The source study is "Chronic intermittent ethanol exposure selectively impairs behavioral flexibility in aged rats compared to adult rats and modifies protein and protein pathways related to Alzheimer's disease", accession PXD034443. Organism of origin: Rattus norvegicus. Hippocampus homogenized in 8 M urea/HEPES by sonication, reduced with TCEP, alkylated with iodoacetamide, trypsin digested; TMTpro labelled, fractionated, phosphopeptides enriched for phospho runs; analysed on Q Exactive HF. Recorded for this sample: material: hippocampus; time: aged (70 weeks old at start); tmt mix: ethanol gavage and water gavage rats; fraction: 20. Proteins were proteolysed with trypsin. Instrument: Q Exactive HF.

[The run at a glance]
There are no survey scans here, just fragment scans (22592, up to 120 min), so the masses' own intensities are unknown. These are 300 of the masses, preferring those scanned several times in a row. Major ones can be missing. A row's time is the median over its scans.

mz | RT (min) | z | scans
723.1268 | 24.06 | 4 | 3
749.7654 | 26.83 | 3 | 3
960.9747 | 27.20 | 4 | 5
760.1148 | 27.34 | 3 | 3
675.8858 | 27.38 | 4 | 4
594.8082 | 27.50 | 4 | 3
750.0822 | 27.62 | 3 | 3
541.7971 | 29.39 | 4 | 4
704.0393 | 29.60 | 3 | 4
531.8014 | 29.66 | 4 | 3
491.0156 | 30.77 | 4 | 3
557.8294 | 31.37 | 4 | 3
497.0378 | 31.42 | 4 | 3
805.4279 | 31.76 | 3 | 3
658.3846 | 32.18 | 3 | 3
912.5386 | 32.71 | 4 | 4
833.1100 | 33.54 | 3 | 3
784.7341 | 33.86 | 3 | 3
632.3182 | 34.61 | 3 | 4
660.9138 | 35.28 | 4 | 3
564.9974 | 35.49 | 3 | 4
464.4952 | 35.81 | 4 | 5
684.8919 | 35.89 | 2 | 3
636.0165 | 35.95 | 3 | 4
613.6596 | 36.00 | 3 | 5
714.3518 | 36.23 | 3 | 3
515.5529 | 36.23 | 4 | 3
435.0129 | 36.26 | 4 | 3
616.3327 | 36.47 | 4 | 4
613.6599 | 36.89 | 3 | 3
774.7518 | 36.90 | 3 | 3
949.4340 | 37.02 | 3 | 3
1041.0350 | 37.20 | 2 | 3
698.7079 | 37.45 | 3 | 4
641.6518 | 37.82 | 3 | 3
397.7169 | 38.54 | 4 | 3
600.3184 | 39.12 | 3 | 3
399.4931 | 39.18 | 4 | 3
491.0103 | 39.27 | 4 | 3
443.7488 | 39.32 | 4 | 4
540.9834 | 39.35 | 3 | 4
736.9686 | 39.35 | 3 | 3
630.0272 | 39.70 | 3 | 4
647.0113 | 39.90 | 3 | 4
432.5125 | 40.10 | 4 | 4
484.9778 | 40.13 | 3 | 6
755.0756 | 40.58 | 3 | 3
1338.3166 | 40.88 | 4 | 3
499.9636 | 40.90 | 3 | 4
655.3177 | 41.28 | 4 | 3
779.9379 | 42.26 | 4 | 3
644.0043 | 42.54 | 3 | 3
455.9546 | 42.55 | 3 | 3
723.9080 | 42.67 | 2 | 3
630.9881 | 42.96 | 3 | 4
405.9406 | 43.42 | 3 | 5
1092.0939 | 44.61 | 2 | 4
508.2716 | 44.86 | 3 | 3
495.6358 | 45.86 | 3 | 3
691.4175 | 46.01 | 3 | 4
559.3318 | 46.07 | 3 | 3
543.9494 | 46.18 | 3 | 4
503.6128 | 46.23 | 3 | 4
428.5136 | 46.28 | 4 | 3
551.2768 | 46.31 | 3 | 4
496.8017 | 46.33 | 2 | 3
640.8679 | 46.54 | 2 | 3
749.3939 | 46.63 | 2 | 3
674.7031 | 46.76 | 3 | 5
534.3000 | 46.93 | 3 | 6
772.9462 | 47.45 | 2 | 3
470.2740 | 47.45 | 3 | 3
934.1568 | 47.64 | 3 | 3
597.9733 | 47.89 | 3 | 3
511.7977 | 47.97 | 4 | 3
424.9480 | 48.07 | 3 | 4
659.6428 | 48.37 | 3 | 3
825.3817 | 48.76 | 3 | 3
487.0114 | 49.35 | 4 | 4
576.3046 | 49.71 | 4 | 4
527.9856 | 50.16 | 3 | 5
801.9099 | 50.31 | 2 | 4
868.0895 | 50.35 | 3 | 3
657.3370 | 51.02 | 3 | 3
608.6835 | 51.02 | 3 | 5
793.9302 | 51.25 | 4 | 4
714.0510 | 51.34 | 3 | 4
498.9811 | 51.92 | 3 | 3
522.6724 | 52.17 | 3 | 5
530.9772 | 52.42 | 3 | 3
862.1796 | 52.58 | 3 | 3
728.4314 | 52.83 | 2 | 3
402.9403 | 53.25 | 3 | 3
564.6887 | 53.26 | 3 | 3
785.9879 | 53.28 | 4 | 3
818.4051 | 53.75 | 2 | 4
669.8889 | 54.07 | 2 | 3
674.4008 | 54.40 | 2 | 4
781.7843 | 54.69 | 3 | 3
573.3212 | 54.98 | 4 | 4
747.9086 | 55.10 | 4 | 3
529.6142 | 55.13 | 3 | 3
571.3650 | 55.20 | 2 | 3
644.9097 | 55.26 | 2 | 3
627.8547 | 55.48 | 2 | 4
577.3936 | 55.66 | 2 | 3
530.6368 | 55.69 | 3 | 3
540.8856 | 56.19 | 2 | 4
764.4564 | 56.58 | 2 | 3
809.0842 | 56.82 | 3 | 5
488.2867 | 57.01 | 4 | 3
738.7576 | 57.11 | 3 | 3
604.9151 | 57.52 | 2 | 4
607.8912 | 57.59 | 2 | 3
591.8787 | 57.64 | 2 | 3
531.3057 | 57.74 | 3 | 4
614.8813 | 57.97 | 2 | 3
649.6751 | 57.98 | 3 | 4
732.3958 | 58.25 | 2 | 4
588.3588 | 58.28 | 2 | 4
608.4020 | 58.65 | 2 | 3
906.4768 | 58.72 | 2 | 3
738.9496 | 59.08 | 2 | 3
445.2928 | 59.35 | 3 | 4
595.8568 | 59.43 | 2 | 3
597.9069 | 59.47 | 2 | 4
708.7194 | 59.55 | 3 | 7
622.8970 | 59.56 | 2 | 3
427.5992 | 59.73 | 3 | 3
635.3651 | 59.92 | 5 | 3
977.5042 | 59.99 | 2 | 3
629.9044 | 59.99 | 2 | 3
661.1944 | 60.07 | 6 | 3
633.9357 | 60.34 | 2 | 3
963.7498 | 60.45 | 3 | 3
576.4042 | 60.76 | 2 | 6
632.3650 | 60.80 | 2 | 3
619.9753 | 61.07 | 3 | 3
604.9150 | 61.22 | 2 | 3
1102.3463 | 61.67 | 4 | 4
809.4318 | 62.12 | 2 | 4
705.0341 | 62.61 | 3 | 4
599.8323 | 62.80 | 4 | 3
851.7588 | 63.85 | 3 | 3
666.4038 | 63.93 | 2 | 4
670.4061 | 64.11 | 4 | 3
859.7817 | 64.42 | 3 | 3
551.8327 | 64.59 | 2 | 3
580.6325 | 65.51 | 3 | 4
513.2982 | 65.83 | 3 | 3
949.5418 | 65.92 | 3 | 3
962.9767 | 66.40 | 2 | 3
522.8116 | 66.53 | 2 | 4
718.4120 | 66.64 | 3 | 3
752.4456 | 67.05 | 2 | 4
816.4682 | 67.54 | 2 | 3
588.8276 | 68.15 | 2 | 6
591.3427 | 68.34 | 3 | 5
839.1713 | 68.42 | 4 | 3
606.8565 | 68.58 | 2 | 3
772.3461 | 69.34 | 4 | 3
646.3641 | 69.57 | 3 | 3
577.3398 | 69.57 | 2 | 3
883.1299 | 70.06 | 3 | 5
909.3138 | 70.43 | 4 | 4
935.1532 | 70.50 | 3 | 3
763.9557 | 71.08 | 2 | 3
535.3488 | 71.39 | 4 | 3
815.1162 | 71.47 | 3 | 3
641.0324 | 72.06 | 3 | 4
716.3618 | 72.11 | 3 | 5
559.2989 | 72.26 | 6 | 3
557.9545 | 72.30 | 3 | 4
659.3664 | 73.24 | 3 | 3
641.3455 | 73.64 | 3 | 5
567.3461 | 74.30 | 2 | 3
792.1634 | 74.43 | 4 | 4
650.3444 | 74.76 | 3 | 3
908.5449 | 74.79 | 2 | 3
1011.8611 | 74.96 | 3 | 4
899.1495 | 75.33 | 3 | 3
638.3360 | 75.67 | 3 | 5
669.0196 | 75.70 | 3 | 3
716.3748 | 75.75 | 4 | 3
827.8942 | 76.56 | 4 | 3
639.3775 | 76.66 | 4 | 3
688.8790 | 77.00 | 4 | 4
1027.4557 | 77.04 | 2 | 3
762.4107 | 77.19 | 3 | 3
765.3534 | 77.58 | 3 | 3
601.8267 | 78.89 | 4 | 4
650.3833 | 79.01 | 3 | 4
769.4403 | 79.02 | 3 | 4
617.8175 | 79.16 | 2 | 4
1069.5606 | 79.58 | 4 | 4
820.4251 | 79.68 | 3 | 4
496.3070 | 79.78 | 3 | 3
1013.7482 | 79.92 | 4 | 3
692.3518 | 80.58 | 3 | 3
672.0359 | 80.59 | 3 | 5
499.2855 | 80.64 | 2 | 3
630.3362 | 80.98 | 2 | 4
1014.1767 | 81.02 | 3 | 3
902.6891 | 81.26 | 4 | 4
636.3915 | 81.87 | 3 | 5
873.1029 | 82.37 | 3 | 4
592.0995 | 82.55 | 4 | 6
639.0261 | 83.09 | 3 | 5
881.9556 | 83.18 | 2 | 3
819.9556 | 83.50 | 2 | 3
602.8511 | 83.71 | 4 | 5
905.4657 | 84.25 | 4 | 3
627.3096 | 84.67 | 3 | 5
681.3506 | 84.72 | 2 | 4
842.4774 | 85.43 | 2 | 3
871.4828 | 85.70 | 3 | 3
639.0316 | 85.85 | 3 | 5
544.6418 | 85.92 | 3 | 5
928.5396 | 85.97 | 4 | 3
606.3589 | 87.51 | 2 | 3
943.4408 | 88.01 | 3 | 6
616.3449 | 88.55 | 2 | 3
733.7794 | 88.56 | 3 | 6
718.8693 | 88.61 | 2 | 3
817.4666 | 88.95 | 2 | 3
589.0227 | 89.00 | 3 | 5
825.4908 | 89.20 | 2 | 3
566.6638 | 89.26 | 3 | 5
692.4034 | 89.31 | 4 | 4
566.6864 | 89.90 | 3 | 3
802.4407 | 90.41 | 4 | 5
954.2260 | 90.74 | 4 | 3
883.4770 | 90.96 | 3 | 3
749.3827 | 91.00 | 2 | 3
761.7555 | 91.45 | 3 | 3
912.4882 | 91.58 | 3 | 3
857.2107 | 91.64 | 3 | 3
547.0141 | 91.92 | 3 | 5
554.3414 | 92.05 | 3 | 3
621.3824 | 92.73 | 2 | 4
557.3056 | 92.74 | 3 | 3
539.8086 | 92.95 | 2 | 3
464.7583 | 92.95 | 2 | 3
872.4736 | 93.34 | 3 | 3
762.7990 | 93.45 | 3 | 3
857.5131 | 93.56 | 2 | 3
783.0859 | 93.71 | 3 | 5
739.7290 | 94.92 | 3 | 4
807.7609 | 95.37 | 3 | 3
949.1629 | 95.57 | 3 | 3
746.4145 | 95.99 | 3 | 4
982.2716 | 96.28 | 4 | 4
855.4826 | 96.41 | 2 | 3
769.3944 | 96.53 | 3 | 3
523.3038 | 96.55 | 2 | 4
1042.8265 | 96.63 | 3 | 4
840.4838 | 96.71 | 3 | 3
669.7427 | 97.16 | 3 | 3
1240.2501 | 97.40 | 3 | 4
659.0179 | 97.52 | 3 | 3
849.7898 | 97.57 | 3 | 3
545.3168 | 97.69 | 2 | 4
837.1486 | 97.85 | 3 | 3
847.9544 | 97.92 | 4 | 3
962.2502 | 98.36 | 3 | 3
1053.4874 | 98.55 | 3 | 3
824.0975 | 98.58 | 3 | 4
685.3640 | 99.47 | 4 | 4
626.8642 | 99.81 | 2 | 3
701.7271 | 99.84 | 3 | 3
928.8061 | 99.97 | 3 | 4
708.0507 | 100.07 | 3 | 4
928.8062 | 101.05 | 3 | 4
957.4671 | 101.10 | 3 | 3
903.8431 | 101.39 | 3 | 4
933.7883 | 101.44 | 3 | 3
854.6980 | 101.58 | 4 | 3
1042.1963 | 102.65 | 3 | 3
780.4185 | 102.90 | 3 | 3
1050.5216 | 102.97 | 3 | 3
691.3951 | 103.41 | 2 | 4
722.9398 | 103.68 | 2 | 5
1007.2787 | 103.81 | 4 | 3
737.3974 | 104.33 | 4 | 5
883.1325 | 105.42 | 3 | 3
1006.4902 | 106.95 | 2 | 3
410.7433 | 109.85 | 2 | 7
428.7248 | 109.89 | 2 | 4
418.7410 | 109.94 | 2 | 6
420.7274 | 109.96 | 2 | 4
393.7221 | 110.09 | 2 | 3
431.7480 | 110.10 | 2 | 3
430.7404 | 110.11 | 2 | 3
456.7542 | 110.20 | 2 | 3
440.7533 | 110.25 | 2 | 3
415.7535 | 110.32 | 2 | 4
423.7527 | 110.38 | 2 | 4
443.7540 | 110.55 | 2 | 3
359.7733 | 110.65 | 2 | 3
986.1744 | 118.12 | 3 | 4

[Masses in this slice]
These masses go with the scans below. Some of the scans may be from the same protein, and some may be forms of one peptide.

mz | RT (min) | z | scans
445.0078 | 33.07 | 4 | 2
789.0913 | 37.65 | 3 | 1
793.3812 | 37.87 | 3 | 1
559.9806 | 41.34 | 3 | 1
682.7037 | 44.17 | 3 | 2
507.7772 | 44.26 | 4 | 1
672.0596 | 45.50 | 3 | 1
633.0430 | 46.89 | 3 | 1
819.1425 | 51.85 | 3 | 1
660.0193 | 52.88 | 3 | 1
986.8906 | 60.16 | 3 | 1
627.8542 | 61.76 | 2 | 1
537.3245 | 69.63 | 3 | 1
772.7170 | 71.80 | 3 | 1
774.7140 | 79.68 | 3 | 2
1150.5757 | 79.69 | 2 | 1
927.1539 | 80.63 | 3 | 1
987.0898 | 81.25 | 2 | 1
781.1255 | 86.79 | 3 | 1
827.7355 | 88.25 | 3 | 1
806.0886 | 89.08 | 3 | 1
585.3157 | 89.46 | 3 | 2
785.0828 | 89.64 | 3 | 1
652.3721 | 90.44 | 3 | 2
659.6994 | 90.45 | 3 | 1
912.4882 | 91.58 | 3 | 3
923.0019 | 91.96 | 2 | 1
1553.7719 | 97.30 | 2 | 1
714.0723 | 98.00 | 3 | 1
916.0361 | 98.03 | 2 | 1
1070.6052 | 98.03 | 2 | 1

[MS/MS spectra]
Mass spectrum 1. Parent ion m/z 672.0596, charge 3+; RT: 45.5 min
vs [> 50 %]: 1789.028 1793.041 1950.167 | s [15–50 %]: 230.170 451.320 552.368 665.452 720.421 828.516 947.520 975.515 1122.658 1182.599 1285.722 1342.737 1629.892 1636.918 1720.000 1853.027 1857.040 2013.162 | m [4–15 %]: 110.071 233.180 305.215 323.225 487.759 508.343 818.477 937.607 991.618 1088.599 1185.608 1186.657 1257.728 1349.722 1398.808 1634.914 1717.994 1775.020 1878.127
Call: (tmtpro)-K(tmtpro)GM(ox)NMYLTK(tmtpro) (75%) / (tmtpro)-K(tmtpro)GMNM(ox)YLTK(tmtpro) (15%)
Localization is not certain.
Source protein: Aminopeptidase (Npepps, F1M9V7)
Explained peaks, assuming the first: 451.320 is y1 | 552.368 is y2 | 665.452 is y3 | 828.516 is y4 | 1186.657 is b5 | 1349.722 is b6 | 991.618 is b4-64 | 1122.658 is b5-64 | 1285.722 is b6-64 | 1398.808 is b7-64 | 305.215 is tag ion

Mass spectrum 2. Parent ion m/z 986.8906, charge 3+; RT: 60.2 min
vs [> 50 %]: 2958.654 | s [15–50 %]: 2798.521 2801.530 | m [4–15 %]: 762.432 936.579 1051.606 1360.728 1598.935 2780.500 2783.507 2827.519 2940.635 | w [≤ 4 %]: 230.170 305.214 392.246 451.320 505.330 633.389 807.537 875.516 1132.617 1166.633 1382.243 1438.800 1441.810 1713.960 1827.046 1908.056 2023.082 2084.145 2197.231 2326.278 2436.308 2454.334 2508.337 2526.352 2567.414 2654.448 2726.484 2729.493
Call: (tmtpro)-SIQEIQELDK(tmtpro)DDESLRK(tmtpro) (99%)
Source protein: Rho GDP-dissociation inhibitor 1 (Arhgdia, Q5XI73)
Explained peaks: 451.320 is y1 | 807.537 is y4 | 936.579 is y5 | 1051.606 is y6 | 1166.633 is y7 | 1598.935 is y8 | 1713.960 is y9 | 1827.046 is y10 | 2084.145 is y12 | 2197.231 is y13 | 2326.278 is y14 | 2454.334 is y15 | 2567.414 is y16 | 392.246 is b1 | 505.330 is b2 | 633.389 is b3 | 762.432 is b4 | 875.516 is b5 | 1132.617 is b7 | 1360.728 is b9 | 1908.056 is b11 | 2023.082 is b12 | 2508.337 is b16 | 2436.308 is y15-18 | 2958.654 is precursor | 305.214 is tag ion

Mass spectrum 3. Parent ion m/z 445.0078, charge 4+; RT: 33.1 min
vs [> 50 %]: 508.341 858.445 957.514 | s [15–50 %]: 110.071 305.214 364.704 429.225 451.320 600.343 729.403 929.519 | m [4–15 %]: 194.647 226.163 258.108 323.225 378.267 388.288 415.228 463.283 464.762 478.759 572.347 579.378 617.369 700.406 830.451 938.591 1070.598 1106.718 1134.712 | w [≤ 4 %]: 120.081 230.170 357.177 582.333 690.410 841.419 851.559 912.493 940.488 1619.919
Call: (tmtpro)-ASHQEVLEAGK(tmtpro) (99%)
Source protein: Purine nucleoside phosphorylase (Pnp, P85973)
Explained peaks: 451.320 is y1 | 226.163 is y1^2 | 508.341 is y2 | 579.378 is y3 | 463.283 is b2 | 600.343 is b3 | 364.704 is b4^2 | 429.225 is b5^2 | 478.759 is b6^2 | 690.410 is y4-18 | 582.333 is b3-18 | 572.347 is a3 | 258.108 is internal-QE | 357.177 is internal-QEV | 110.071 is Imm-H | 305.214 is tag ion

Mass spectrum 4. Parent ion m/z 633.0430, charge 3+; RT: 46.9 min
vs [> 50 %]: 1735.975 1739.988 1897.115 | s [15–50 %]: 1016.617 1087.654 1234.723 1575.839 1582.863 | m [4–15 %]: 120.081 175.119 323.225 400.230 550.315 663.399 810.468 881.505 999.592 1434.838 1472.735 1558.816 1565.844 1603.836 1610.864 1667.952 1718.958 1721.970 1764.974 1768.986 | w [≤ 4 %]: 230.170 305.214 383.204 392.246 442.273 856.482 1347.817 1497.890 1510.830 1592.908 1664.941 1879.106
Call: (tmtpro)-SASLFAPSK(tmtpro)PQR (99%)
Source protein: SH3 and multiple ankyrin repeat domains protein 3 (Shank3, Q9JLU4)
Explained peaks: 175.119 is y1 | 400.230 is y3 | 1016.617 is y6 | 1087.654 is y7 | 1234.723 is y8 | 1347.817 is y9 | 1434.838 is y10 | 392.246 is b1 | 550.315 is b3 | 663.399 is b4 | 810.468 is b5 | 881.505 is b6 | 1497.890 is b9 | 383.204 is y3-17 | 999.592 is y6-17 | 1897.115 is precursor | 120.081 is Imm-F | 305.214 is tag ion

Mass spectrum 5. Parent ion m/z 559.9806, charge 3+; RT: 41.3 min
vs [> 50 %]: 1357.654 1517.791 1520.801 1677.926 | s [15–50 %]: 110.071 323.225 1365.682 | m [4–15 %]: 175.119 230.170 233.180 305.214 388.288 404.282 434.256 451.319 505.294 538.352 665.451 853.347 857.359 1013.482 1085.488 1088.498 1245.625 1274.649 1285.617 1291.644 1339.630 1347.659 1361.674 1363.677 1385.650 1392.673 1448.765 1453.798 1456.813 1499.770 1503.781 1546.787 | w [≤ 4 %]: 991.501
Call: unidentified

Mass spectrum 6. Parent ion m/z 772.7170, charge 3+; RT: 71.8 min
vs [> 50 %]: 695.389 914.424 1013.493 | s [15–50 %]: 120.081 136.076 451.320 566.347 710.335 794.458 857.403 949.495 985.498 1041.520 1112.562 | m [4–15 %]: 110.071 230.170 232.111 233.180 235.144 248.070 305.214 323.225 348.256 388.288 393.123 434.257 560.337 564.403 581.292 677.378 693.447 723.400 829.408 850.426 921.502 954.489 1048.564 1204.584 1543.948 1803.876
Call: (tmtpro)-EM(ox)EFGVVYSC(cam)VEDK(tmtpro) (99%)
Source protein: Inositol monophosphatase 1 (Impa1, P97697)
Explained peaks: 451.320 is y1 | 566.347 is y2 | 695.389 is y3 | 794.458 is y4 | 954.489 is y5 | 1041.520 is y6 | 1204.584 is y7 | 434.257 is b1 | 581.292 is b2 | 710.335 is b3 | 857.403 is b4 | 914.424 is b5 | 1013.493 is b6 | 1112.562 is b7 | 677.378 is y3-18 | 850.426 is b5-64 | 949.495 is b6-64 | 1048.564 is b7-64 | 829.408 is a4 | 985.498 is a6 | 248.070 is internal-SC(cam) | 120.081 is Imm-F | 136.076 is Imm-Y | 305.214 is tag ion

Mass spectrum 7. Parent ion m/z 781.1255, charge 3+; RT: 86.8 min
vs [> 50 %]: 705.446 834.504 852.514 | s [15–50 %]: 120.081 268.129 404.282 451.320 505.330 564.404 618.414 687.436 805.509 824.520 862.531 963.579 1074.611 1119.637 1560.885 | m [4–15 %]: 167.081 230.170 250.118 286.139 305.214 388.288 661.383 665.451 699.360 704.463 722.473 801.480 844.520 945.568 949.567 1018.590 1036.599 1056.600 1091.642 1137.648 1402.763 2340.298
Call: no reliable match

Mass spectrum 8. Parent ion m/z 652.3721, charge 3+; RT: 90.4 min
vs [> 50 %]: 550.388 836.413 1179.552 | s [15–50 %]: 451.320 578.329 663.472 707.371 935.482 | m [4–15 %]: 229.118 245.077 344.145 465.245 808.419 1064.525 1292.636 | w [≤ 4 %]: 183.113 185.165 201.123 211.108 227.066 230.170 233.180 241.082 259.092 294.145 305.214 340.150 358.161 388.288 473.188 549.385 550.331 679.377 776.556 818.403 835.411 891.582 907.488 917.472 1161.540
Call: (tmtpro)-C(cam)LEEVEDLIVK(tmtpro) (99%)
Source protein: 4-aminobutyrate aminotransferase, mitochondrial (Abat, P50554)
Explained peaks: 451.320 is y1 | 550.388 is y2 | 663.472 is y3 | 776.556 is y4 | 891.582 is y5 | 465.245 is b1 | 578.329 is b2 | 707.371 is b3 | 836.413 is b4 | 935.482 is b5 | 1064.525 is b6 | 1179.552 is b7 | 1292.636 is b8 | 818.403 is b4-18 | 917.472 is b5-18 | 1161.540 is b7-18 | 550.331 is a2 | 679.377 is a3 | 808.419 is a4 | 907.488 is a5 | 201.123 is internal-EV-28 | 211.108 is internal-EV-18 | 227.066 is internal-ED-18 | 229.118 is internal-EV | 241.082 is internal-EE-18 | 245.077 is internal-ED | 259.092 is internal-EE | 340.150 is internal-EEV-18 | 344.145 is internal-VED | 358.161 is internal-EEV | 473.188 is internal-EVED | 305.214 is tag ion

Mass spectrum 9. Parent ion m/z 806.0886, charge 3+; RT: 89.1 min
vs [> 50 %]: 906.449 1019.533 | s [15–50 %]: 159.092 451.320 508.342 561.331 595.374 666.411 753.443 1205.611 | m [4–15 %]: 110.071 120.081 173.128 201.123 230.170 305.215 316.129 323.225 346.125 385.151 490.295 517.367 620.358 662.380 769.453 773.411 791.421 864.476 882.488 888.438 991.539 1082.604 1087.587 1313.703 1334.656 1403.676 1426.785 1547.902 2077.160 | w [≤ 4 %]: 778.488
Call: (tmtpro)-NAATEDLWESLESASGK(tmtpro) (99%)
Source protein: Aminopeptidase (Npepps, F1M9V7)
Explained peaks: 451.320 is y1 | 508.342 is y2 | 595.374 is y3 | 666.411 is y4 | 753.443 is y5 | 882.488 is y6 | 1082.604 is y8 | 490.295 is b2 | 561.331 is b3 | 662.380 is b4 | 791.421 is b5 | 906.449 is b6 | 1019.533 is b7 | 1205.611 is b8 | 1334.656 is b9 | 864.476 is y6-18 | 773.411 is b5-18 | 888.438 is b6-18 | 1403.676 is b10-18 | 991.539 is a7 | 173.128 is internal-SL-28 | 201.123 is internal-SL | 316.129 is internal-WE | 346.125 is internal-TED | 159.092 is Imm-W | 305.215 is tag ion

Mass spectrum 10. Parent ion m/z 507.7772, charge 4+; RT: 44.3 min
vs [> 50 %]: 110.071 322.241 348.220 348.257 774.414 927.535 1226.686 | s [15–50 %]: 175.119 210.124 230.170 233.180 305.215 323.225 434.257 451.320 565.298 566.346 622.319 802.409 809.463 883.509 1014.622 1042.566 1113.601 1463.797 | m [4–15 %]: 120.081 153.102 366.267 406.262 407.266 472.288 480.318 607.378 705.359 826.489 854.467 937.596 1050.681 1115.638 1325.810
Call: (tmtpro)-EMGT(-h2o)PLADTPTRPVTR (85%)
Source protein: Dihydropyrimidinase-related protein 5 (Dpysl5, Q9JHU0)
Explained peaks: 175.119 is y1 | 472.288 is y4 | 826.489 is y7 | 927.535 is y8 | 1042.566 is y9 | 1113.601 is y10 | 1226.686 is y11 | 1463.797 is y14 | 434.257 is b1 | 565.298 is b2 | 622.319 is b3 | 705.359 is b4 | 802.409 is b5 | 809.463 is y7-17 | 406.262 is a1 | 774.414 is a5 | 305.215 is tag ion

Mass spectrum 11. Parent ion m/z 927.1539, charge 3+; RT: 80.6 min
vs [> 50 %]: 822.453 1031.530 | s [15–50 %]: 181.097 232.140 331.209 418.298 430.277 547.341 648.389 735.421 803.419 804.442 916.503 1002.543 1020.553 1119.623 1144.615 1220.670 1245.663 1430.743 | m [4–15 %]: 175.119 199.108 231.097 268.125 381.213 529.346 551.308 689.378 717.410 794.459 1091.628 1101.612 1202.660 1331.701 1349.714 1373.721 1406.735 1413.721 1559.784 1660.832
Call: (tmtpro)-IETSSPTVTEGQTLDLNC(cam)VVVGR (99%)
Source protein: Heparan sulfate proteoglycan 2 (Hspg2, F1LTJ5)
Explained peaks: 175.119 is y1 | 232.140 is y2 | 331.209 is y3 | 430.277 is y4 | 529.346 is y5 | 689.378 is y6 | 803.419 is y7 | 916.503 is y8 | 1031.530 is y9 | 1144.615 is y10 | 1245.663 is y11 | 1373.721 is y12 | 1430.743 is y13 | 1559.784 is y14 | 1660.832 is y15 | 418.298 is b1 | 547.341 is b2 | 648.389 is b3 | 735.421 is b4 | 822.453 is b5 | 1020.553 is b7 | 1119.623 is b8 | 1220.670 is b9 | 1349.714 is b10 | 1406.735 is b11 | 1413.721 is y13-17 | 717.410 is b4-18 | 804.442 is b5-18 | 1002.543 is b7-18 | 1101.612 is b8-18 | 1202.660 is b9-18 | 1331.701 is b10-18 | 794.459 is a5 | 1091.628 is a8 | 181.097 is internal-PT-18 | 199.108 is internal-PT | 231.097 is internal-ET

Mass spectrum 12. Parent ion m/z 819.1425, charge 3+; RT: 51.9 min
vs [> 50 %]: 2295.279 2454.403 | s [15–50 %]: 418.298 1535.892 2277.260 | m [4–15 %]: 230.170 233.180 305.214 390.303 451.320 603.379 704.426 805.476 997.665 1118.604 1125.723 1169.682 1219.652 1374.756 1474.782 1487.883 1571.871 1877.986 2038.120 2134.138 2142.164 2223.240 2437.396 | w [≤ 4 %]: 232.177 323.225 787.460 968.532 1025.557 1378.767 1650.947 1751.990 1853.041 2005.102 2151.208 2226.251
Call: (tmtpro)-IGQTTYGTGFGANK(tmtpro)K(tmtpro) (99%)
Source protein: Interferon-induced, double-stranded RNA-activated protein kinase (Eif2ak2, Q63184)
Explained peaks: 451.320 is y1 | 997.665 is y3 | 1125.723 is y5 | 1487.883 is y9 | 1650.947 is y10 | 1751.990 is y11 | 1853.041 is y12 | 2038.120 is y14 | 418.298 is b1 | 603.379 is b3 | 704.426 is b4 | 805.476 is b5 | 968.532 is b6 | 1025.557 is b7 | 2005.102 is b14 | 787.460 is b5-18 | 390.303 is a1 | 305.214 is tag ion

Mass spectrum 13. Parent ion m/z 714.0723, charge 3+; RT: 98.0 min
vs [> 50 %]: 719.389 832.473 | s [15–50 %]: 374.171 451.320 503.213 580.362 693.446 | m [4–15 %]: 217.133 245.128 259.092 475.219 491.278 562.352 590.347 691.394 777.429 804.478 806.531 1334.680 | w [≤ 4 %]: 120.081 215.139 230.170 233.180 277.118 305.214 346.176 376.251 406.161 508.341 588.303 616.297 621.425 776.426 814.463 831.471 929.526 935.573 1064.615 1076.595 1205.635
Call: (tmtpro)-ADVEIPFEEILEK(tmtpro) (99%)
Source protein: Wolframin ER transmembrane glycoprotein (Wfs1, E9PT53)
Explained peaks: 451.320 is y1 | 580.362 is y2 | 693.446 is y3 | 806.531 is y4 | 935.573 is y5 | 1064.615 is y6 | 376.251 is b1 | 491.278 is b2 | 590.347 is b3 | 719.389 is b4 | 832.473 is b5 | 929.526 is b6 | 1076.595 is b7 | 1205.635 is b8 | 1334.680 is b9 | 814.463 is b5-18 | 562.352 is a3 | 691.394 is a4 | 804.478 is a5 | 217.133 is internal-PF-28 | 245.128 is internal-PF | 259.092 is internal-EE | 277.118 is internal-FE | 374.171 is internal-PFE | 406.161 is internal-FEE | 503.213 is internal-PFEE | 616.297 is internal-PFEEI | 120.081 is Imm-F | 305.214 is tag ion

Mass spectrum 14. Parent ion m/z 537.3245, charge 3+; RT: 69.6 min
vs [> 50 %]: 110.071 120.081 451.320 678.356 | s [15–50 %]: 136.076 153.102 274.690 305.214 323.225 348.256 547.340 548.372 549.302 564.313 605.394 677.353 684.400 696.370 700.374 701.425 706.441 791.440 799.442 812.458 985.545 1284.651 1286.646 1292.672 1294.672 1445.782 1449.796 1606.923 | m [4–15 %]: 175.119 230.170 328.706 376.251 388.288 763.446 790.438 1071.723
Call: unassigned

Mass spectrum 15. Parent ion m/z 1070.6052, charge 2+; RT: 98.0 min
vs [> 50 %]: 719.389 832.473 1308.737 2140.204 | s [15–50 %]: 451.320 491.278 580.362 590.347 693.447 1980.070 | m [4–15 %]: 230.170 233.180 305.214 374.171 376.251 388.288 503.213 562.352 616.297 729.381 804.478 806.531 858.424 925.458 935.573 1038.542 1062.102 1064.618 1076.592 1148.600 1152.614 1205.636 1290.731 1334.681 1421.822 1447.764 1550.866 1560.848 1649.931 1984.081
Same neutral mass as scan 13, in a different charge state and at about the same time. The peaks in common include that scan's b8, b9, y1, y2, y3, y4, y5 and y6.
Call: (tmtpro)-ADVEIPFEEILEK(tmtpro) (99%)
Source protein: Wolframin ER transmembrane glycoprotein (Wfs1, E9PT53)
Explained peaks: 451.320 is y1 | 580.362 is y2 | 693.447 is y3 | 806.531 is y4 | 935.573 is y5 | 1064.618 is y6 | 1308.737 is y8 | 1421.822 is y9 | 1550.866 is y10 | 1649.931 is y11 | 376.251 is b1 | 491.278 is b2 | 590.347 is b3 | 719.389 is b4 | 832.473 is b5 | 1076.592 is b7 | 1205.636 is b8 | 1334.681 is b9 | 1447.764 is b10 | 1560.848 is b11 | 1290.731 is y8-18 | 562.352 is a3 | 804.478 is a5 | 2140.204 is precursor | 374.171 is internal-PFE | 503.213 is internal-PFEE | 616.297 is internal-PFEEI | 729.381 is internal-PFEEIL | 305.214 is tag ion

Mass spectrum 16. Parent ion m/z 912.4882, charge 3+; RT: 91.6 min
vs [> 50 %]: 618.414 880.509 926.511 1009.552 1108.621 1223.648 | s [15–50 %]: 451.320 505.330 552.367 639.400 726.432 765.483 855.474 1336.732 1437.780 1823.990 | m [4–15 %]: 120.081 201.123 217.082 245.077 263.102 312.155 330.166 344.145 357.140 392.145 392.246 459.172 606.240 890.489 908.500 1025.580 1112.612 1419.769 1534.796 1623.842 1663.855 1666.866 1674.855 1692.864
Call: (tmtpro)-SIIFDEVDLTDASVAESSTK(tmtpro) (99%)
Source protein: Diacylglycerol kinase (Dgkd, A0ABK0M875)
Explained peaks: 451.320 is y1 | 552.367 is y2 | 639.400 is y3 | 726.432 is y4 | 855.474 is y5 | 926.511 is y6 | 1025.580 is y7 | 1112.612 is y8 | 392.246 is b1 | 505.330 is b2 | 618.414 is b3 | 765.483 is b4 | 880.509 is b5 | 1009.552 is b6 | 1108.621 is b7 | 1223.648 is b8 | 1336.732 is b9 | 1437.780 is b10 | 1623.842 is b12 | 908.500 is y6-18 | 1419.769 is b10-18 | 1534.796 is b11-18 | 1692.864 is b13-18 | 217.082 is internal-TD | 245.077 is internal-DE | 263.102 is internal-FD | 312.155 is internal-DLT-18 | 330.166 is internal-DLT | 344.145 is internal-DEV | 392.145 is internal-FDE | 459.172 is internal-DEVD | 120.081 is Imm-F

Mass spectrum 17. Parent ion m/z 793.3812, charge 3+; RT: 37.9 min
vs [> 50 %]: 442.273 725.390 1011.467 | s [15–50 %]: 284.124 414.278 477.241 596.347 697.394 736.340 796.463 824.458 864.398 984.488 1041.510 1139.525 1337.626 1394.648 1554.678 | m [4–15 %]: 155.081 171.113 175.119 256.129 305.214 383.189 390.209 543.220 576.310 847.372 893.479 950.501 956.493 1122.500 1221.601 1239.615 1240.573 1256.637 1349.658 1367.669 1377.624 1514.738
Call: (tmtpro)-HPGEVC(cam)GPTQFQC(cam)VSTNR (99%)
Source protein: Heparan sulfate proteoglycan 2 (Hspg2, F1LTJ5)
Explained peaks: 175.119 is y1 | 390.209 is y3 | 477.241 is y4 | 576.310 is y5 | 736.340 is y6 | 864.398 is y7 | 1011.467 is y8 | 1139.525 is y9 | 1240.573 is y10 | 1337.626 is y11 | 1394.648 is y12 | 1554.678 is y13 | 442.273 is b1 | 596.347 is b3 | 725.390 is b4 | 824.458 is b5 | 984.488 is b6 | 1041.510 is b7 | 1239.615 is b9 | 1367.669 is b10 | 1514.738 is b11 | 847.372 is y7-17 | 1122.500 is y9-17 | 1377.624 is y12-17 | 1221.601 is b9-18 | 1349.658 is b10-18 | 414.278 is a1 | 697.394 is a4 | 796.463 is a5 | 956.493 is a6 | 155.081 is internal-PG | 256.129 is internal-GPT | 284.124 is internal-PGE | 383.189 is internal-PGEV | 543.220 is internal-PGEVC(cam) | 305.214 is tag ion

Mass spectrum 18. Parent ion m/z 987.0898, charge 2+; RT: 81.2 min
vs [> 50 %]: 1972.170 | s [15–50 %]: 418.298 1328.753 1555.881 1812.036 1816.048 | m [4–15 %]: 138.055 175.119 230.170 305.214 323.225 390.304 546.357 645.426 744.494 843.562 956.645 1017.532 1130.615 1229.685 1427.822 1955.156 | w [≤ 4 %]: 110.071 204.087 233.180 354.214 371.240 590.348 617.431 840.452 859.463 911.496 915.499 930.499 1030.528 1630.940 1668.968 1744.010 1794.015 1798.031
Call: (tmtpro)-IQVVVLSASGASSVPVR (99%)
Source protein: Heparan sulfate proteoglycan 2 (Hspg2, F1LTJ5)
Explained peaks: 175.119 is y1 | 371.240 is y3 | 859.463 is y9 | 930.499 is y10 | 1017.532 is y11 | 1130.615 is y12 | 1229.685 is y13 | 1328.753 is y14 | 1427.822 is y15 | 1555.881 is y16 | 418.298 is b1 | 546.357 is b2 | 645.426 is b3 | 744.494 is b4 | 843.562 is b5 | 956.645 is b6 | 354.214 is y3-17 | 390.304 is a1 | 617.431 is a3 | 305.214 is tag ion

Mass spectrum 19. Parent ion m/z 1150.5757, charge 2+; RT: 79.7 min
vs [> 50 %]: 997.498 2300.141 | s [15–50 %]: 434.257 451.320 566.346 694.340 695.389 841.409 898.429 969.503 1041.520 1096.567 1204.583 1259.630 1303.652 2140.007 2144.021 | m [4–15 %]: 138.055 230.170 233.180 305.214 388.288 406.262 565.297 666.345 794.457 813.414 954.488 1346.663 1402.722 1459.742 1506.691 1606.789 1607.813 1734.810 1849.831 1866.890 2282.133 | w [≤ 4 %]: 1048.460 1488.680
Compared with scan 6, the neutral mass is about 15.99 Da lighter. Shared peaks include that scan's b1, y1, y2, y3, y4, y5, y6 and y7. Moved by the same mass: that scan's b2 to 565.297, b3 to 694.340, b4 to 841.409, b5 to 898.429, b6 to 997.498.
Call: (tmtpro)-EMEFGVVYSC(cam)VEDK(tmtpro) (99%)
Source protein: Inositol monophosphatase 1 (Impa1, P97697)
Explained peaks: 451.320 is y1 | 566.346 is y2 | 695.389 is y3 | 794.457 is y4 | 954.488 is y5 | 1041.520 is y6 | 1204.583 is y7 | 1303.652 is y8 | 1402.722 is y9 | 1459.742 is y10 | 1866.890 is y13 | 434.257 is b1 | 565.297 is b2 | 694.340 is b3 | 841.409 is b4 | 898.429 is b5 | 997.498 is b6 | 1096.567 is b7 | 1259.630 is b8 | 1346.663 is b9 | 1506.691 is b10 | 1734.810 is b12 | 1849.831 is b13 | 1488.680 is b10-18 | 406.262 is a1 | 666.345 is a3 | 813.414 is a4 | 969.503 is a6 | 2300.141 is precursor | 305.214 is tag ion

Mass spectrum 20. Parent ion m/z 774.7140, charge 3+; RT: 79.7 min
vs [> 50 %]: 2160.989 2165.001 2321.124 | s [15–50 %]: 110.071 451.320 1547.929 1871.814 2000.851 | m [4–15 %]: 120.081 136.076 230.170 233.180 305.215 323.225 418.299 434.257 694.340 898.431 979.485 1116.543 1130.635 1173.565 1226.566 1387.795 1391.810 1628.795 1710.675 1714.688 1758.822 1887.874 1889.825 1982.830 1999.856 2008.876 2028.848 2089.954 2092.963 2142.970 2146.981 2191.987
Call: (tmtpro)-EMEFGVVYSC(cam)VEDK(tmtpro) + a sodium ion in place of a proton (+21.982 Da) (site open) (40%)
Source protein: Inositol monophosphatase 1 (Impa1, P97697), if the peptide is right
Explained peaks: 451.320 is y1 | 1226.566 is y7 | 1628.795 is y11 | 434.257 is b1 | 694.340 is b3 | 898.431 is b5 | 1871.814 is b13 | 979.485 is b6-18 | 120.081 is Imm-F | 136.076 is Imm-Y | 305.215 is tag ion

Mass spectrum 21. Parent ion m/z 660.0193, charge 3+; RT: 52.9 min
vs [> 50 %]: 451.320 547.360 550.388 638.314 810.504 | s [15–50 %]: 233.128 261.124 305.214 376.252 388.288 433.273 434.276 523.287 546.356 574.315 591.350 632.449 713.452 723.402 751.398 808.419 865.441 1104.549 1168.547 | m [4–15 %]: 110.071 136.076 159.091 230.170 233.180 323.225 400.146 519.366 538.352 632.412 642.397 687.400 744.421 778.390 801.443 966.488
Call: (tmtpro)-AM(ox)DIGGTSDPYVK(tmtpro) (99%)
Source protein: Isoform 2 of Synaptotagmin-7 (Syt7, Q62747-2) (or a close relative)
Explained peaks: 451.320 is y1 | 550.388 is y2 | 713.452 is y3 | 810.504 is y4 | 376.252 is b1 | 523.287 is b2 | 638.314 is b3 | 751.398 is b4 | 808.419 is b5 | 865.441 is b6 | 966.488 is b7 | 1168.547 is b9 | 574.315 is b3-64 | 687.400 is b4-64 | 744.421 is b5-64 | 801.443 is b6-64 | 1104.549 is b9-64 | 723.402 is a4 | 233.128 is internal-PY-28 | 261.124 is internal-PY | 136.076 is Imm-Y | 305.214 is tag ion

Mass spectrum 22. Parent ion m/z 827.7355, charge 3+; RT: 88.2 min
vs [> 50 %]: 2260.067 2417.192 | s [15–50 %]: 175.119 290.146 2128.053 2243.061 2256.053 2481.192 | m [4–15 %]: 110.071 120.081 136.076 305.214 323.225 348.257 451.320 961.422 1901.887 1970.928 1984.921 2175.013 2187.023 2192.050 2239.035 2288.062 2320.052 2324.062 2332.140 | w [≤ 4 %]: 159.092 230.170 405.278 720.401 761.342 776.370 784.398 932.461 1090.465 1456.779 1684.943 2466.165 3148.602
Call: (tmtpro)-QM(ox)GFPLIYVEAEQVEDDR with a sodium ion in place of a proton (+21.982 Da) (unlocalised) (40%)
Source protein: Aminopeptidase (Npepps, F1M9V7), if the peptide is right
Explained peaks: 175.119 is y1 | 290.146 is y2 | 761.342 is y6 | 961.422 is y8 | 1901.887 is y16 | 784.398 is b4 | 2192.050 is b16 | 1984.921 is y17-64 | 720.401 is b4-64 | 1456.779 is b10-64 | 2128.053 is b16-64 | 2175.013 is b16-17 | 405.278 is a1 | 2481.192 is precursor | 120.081 is Imm-F | 136.076 is Imm-Y | 305.214 is tag ion

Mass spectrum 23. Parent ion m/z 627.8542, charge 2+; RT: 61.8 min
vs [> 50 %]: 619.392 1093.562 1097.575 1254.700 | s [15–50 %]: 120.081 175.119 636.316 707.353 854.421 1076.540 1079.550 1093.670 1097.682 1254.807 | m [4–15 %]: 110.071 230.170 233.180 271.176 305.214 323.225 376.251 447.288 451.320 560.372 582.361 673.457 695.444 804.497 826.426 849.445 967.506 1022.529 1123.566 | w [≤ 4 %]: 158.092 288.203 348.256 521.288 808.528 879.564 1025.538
Call: (tmtpro)-TDDAFILR (99%)
Source protein: Clavesin-1 (Clvs1, A6JFQ6) (or a close relative)
Explained peaks: 175.119 is y1 | 288.203 is y2 | 619.392 is y5 | 849.445 is y7 | 521.288 is b2 | 636.316 is b3 | 707.353 is b4 | 854.421 is b5 | 967.506 is b6 | 158.092 is y1-17 | 271.176 is y2-17 | 826.426 is a5 | 1254.700 is precursor | 120.081 is Imm-F | 305.214 is tag ion

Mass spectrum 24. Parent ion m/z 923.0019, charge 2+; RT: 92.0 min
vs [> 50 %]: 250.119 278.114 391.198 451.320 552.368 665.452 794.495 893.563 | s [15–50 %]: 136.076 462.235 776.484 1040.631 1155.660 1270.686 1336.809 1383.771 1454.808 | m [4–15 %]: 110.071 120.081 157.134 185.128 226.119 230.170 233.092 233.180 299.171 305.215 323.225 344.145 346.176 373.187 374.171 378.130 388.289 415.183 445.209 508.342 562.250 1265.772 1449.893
Call: NYIALDDFVELTK(tmtpro) (99%)
Source protein: Wolframin ER transmembrane glycoprotein (Wfs1, E9PT53)
Explained peaks: 451.320 is y1 | 552.368 is y2 | 665.452 is y3 | 794.495 is y4 | 893.563 is y5 | 1040.631 is y6 | 1155.660 is y7 | 1270.686 is y8 | 1383.771 is y9 | 1454.808 is y10 | 278.114 is b2 | 391.198 is b3 | 462.235 is b4 | 776.484 is y4-18 | 373.187 is b3-18 | 374.171 is b3-17 | 445.209 is b4-17 | 250.119 is a2 | 157.134 is internal-IA-28 | 185.128 is internal-IA | 344.145 is internal-LDD | 378.130 is internal-DDF | 415.183 is internal-ALDD | 120.081 is Imm-F | 136.076 is Imm-Y | 305.215 is tag ion

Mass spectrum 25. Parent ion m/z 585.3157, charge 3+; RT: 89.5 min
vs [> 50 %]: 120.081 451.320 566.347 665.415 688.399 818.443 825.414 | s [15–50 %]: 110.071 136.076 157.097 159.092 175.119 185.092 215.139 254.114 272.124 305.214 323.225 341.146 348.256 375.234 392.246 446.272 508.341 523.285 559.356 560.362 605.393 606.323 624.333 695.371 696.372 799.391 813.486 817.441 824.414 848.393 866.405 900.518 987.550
Call: (tmtpro)-SMTAELEELASIR (99%)
Source protein: SH3 and multiple ankyrin repeat domains protein 3 (Shank3, Q9JLU4)
Explained peaks: 175.119 is y1 | 375.234 is y3 | 446.272 is y4 | 559.356 is y5 | 688.399 is y6 | 817.441 is y7 | 392.246 is b1 | 523.285 is b2 | 624.333 is b3 | 695.371 is b4 | 824.414 is b5 | 606.323 is b3-18 | 305.214 is tag ion

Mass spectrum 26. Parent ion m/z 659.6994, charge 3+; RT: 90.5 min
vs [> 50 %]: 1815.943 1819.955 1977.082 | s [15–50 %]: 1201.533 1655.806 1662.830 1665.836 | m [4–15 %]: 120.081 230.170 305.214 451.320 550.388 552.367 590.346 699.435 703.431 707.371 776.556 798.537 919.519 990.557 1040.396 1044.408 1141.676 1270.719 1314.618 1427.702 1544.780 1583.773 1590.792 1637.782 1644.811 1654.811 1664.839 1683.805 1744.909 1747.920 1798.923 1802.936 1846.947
Call: (tmtpro)-C(cam)LEEVEDLIVK(tmtpro), carrying a sodium ion in place of a proton (+21.982 Da) at an undetermined site (40%)
Source protein: 4-aminobutyrate aminotransferase, mitochondrial (Abat, P50554), if the peptide is right
Explained peaks: 451.320 is y1 | 550.388 is y2 | 776.556 is y4 | 1141.676 is y7 | 1270.719 is y8 | 707.371 is b3 | 1201.533 is b7 | 1314.618 is b8 | 1427.702 is b9 | 1977.082 is precursor | 305.214 is tag ion

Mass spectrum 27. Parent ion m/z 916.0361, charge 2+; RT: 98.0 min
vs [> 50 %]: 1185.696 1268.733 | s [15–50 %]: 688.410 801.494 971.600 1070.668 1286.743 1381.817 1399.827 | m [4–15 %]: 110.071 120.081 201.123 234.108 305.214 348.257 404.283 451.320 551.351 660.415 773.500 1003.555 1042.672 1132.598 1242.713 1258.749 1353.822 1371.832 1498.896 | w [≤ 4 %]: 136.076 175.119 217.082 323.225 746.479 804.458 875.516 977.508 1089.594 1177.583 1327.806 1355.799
Call: (tmtpro)-VFHLLGVDTLVVTN (99%)
Source protein: Purine nucleoside phosphorylase (Pnp, P85973)
Explained peaks: 234.108 is y2 | 404.283 is b1 | 551.351 is b2 | 688.410 is b3 | 801.494 is b4 | 971.600 is b6 | 1070.668 is b7 | 1185.696 is b8 | 1286.743 is b9 | 1399.827 is b10 | 1498.896 is b11 | 217.082 is y2-17 | 1268.733 is b9-18 | 1381.817 is b10-18 | 660.415 is a3 | 773.500 is a4 | 1042.672 is a7 | 1258.749 is a9 | 1371.832 is a10 | 201.123 is internal-VT | 110.071 is Imm-H | 120.081 is Imm-F | 305.214 is tag ion

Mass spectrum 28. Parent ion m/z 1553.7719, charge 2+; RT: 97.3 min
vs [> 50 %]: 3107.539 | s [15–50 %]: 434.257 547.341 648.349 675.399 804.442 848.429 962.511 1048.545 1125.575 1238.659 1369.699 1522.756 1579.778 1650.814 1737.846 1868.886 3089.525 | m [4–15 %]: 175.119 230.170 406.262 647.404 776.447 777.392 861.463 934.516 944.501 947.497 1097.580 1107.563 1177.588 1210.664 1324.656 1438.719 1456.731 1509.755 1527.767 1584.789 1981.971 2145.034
Call: (tmtpro)-ELQEGTYIMSAGPTFETVAESC(cam)LLR (99%)
Source protein: Purine nucleoside phosphorylase (Pnp, P85973)
Explained peaks: 175.119 is y1 | 648.349 is y5 | 777.392 is y6 | 848.429 is y7 | 947.497 is y8 | 1048.545 is y9 | 1177.588 is y10 | 1324.656 is y11 | 1522.756 is y13 | 1579.778 is y14 | 1650.814 is y15 | 1737.846 is y16 | 1868.886 is y17 | 1981.971 is y18 | 2145.034 is y19 | 434.257 is b1 | 547.341 is b2 | 675.399 is b3 | 804.442 is b4 | 861.463 is b5 | 962.511 is b6 | 1125.575 is b7 | 1238.659 is b8 | 1369.699 is b9 | 1456.731 is b10 | 1527.767 is b11 | 1584.789 is b12 | 944.501 is b6-18 | 1107.563 is b7-18 | 1438.719 is b10-18 | 1509.755 is b11-18 | 406.262 is a1 | 647.404 is a3 | 776.447 is a4 | 934.516 is a6 | 1097.580 is a7 | 1210.664 is a8

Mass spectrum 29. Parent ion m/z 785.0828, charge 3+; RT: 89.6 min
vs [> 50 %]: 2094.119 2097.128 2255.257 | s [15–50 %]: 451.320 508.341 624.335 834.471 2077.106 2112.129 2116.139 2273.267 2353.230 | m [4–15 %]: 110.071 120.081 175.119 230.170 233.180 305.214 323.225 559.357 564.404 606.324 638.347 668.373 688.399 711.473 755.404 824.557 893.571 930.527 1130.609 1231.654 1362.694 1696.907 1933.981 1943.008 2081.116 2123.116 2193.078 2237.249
Compared with scan 25, the neutral mass is about 599.30 Da heavier. Recurring here: scan 25's y1, y5 and y6.
Call: (tmtpro)-SK(tmtpro)S(ph)MTAELEELASIR (75%) / (tmtpro)-S(ph)K(tmtpro)SMTAELEELASIR (15%)
Localization is not certain.
Source protein: SH3 and multiple ankyrin repeat domains protein 3 (Shank3, Q9JLU4)
Explained peaks, assuming the first: 175.119 is y1 | 559.357 is y5 | 688.399 is y6 | 930.527 is y8 | 1130.609 is y10 | 1231.654 is y11 | 1362.694 is y12 | 824.557 is b2 | 893.571 is b3-98 | 1696.907 is b10-98 | 2353.230 is precursor | 305.214 is tag ion

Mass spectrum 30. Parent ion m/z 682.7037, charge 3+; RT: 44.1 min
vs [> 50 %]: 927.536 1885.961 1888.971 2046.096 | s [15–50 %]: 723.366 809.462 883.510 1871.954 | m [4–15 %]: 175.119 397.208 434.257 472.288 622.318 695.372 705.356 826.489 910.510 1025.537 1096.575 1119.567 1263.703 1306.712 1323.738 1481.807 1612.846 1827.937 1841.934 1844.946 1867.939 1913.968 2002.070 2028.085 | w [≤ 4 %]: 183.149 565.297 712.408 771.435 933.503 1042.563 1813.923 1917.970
Against scan 10, the neutral mass is about 18.01 Da heavier. Shared peaks include scan 10's b1, b2, b3, y1, y4, y7, y8 and y9. Moved by the same mass: scan 10's b4 to 723.366, y14 to 1481.807.
Call: (tmtpro)-EMGTPLADTPTRPVTR (99%)
Source protein: Dihydropyrimidinase-related protein 5 (Dpysl5, Q9JHU0)
Explained peaks: 175.119 is y1 | 472.288 is y4 | 826.489 is y7 | 927.536 is y8 | 1042.563 is y9 | 1323.738 is y12 | 1481.807 is y14 | 1612.846 is y15 | 434.257 is b1 | 565.297 is b2 | 622.318 is b3 | 723.366 is b4 | 933.503 is b6 | 1119.567 is b8 | 712.408 is y6-17 | 809.462 is y7-17 | 910.510 is y8-17 | 1025.537 is y9-17 | 1096.575 is y10-17 | 1306.712 is y12-17 | 705.356 is b4-18 | 695.372 is a4 | 2046.096 is precursor | 397.208 is internal-PLAD

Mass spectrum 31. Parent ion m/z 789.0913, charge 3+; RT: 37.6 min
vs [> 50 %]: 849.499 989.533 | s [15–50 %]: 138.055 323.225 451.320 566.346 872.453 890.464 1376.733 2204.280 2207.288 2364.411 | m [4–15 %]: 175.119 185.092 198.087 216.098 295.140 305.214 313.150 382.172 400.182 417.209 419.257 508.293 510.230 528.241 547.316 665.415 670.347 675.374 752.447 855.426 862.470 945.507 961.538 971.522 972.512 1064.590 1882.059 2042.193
Call: (tmtpro)-NQQNTVPSQSQPSVDK(tmtpro) (99%)
Source protein: Ankyrin repeat and LEM domain-containing protein 2 (Ankle2, Q7TP65)
Explained peaks: 451.320 is y1 | 566.346 is y2 | 665.415 is y3 | 752.447 is y4 | 849.499 is y5 | 1064.590 is y7 | 1376.733 is y10 | 419.257 is b1 | 547.316 is b2 | 675.374 is b3 | 890.464 is b5 | 989.533 is b6 | 872.453 is b5-18 | 971.522 is b6-18 | 972.512 is b6-17 | 862.470 is a5 | 961.538 is a6 | 185.092 is internal-PS | 198.087 is internal-NT-18 | 216.098 is internal-NT | 295.140 is internal-PSQ-18 | 313.150 is internal-PSQ | 400.182 is internal-PSQS | 528.241 is internal-PSQSQ | 305.214 is tag ion

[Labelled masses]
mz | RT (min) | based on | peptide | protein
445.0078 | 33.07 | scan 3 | (tmtpro)-ASHQEVLEAGK(tmtpro) | Pnp
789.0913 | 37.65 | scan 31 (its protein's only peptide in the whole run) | (tmtpro)-NQQNTVPSQSQPSVDK(tmtpro) | Ankle2 (rests on one peptide)
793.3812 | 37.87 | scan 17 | (tmtpro)-HPGEVC(cam)GPTQFQC(cam)VSTNR | Hspg2
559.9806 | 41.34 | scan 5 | not assigned | -
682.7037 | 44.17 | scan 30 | (tmtpro)-EMGTPLADTPTRPVTR | Dpysl5
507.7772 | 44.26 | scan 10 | (tmtpro)-EMGT(-h2o)PLADTPTRPVTR | Dpysl5
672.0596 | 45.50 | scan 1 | (tmtpro)-K(tmtpro)GM(ox)NMYLTK(tmtpro) (site uncertain) | Npepps
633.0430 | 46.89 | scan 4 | (tmtpro)-SASLFAPSK(tmtpro)PQR | Shank3
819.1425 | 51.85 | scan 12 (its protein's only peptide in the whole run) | (tmtpro)-IGQTTYGTGFGANK(tmtpro)K(tmtpro) | Eif2ak2 (rests on one peptide)
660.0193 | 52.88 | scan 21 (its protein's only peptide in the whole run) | (tmtpro)-AM(ox)DIGGTSDPYVK(tmtpro) | Syt7 (or a close relative) (rests on one peptide)
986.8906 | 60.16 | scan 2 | (tmtpro)-SIQEIQELDK(tmtpro)DDESLRK(tmtpro) | Arhgdia
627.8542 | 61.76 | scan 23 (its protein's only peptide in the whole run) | (tmtpro)-TDDAFILR | Clvs1 (or a close relative) (rests on one peptide)
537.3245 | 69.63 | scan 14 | not assigned | -
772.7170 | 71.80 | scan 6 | (tmtpro)-EM(ox)EFGVVYSC(cam)VEDK(tmtpro) | Impa1
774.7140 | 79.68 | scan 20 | (tmtpro)-EMEFGVVYSC(cam)VEDK(tmtpro), carrying a sodium ion in place of a proton (+21.982 Da) at an undetermined site (only a guess) | Impa1, if the peptide is right
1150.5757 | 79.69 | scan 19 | (tmtpro)-EMEFGVVYSC(cam)VEDK(tmtpro) | Impa1
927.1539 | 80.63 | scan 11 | (tmtpro)-IETSSPTVTEGQTLDLNC(cam)VVVGR | Hspg2
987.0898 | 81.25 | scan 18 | (tmtpro)-IQVVVLSASGASSVPVR | Hspg2
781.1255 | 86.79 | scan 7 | not assigned | -
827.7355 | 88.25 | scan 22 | (tmtpro)-QM(ox)GFPLIYVEAEQVEDDR plus a sodium ion in place of a proton (+21.982 Da), site not determined (only a guess) | Npepps, if the peptide is right
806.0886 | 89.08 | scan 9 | (tmtpro)-NAATEDLWESLESASGK(tmtpro) | Npepps
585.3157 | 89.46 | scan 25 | (tmtpro)-SMTAELEELASIR | Shank3
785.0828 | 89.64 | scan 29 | (tmtpro)-SK(tmtpro)S(ph)MTAELEELASIR (site uncertain) | Shank3
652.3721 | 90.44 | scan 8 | (tmtpro)-C(cam)LEEVEDLIVK(tmtpro) | Abat
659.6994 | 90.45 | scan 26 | (tmtpro)-C(cam)LEEVEDLIVK(tmtpro) with a sodium ion in place of a proton (+21.982 Da); the site is not settled (only a guess) | Abat, if the peptide is right
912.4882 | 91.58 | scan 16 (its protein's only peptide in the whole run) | (tmtpro)-SIIFDEVDLTDASVAESSTK(tmtpro) | Dgkd (rests on one peptide)
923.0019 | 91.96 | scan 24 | NYIALDDFVELTK(tmtpro) | Wfs1
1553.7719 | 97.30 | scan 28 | (tmtpro)-ELQEGTYIMSAGPTFETVAESC(cam)LLR | Pnp
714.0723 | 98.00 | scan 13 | (tmtpro)-ADVEIPFEEILEK(tmtpro) | Wfs1
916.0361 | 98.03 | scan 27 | (tmtpro)-VFHLLGVDTLVVTN | Pnp
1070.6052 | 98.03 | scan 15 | (tmtpro)-ADVEIPFEEILEK(tmtpro) | Wfs1

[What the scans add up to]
- Scans 1 and 9: 2 peptides of Aminopeptidase (Npepps, F1M9V7). These scans cover residues 460-468 and 473-489 of its 920 residues. Scan 22 may belong here too.
- Scans 3, 27 and 28: 3 peptides of Purine nucleoside phosphorylase (Pnp, P85973). These scans cover residues 102-115, 186-210 and 255-265 of its 289 residues.
- Scans 4, 25 and 29: 3 peptides of SH3 and multiple ankyrin repeat domains protein 3 (Shank3, Q9JLU4). These scans cover residues 692-706 and 938-949 of its 1740 residues.
- Scans 11, 17 and 18: 3 peptides of Heparan sulfate proteoglycan 2 (Hspg2, F1LTJ5). These scans cover residues 379-396, 2053-2069 and 2650-2672 of its 4408 residues.
- Scans 13, 15 and 24: 2 peptides of Wolframin ER transmembrane glycoprotein (Wfs1, E9PT53). These scans cover residues 136-148 and 294-306 of its 943 residues.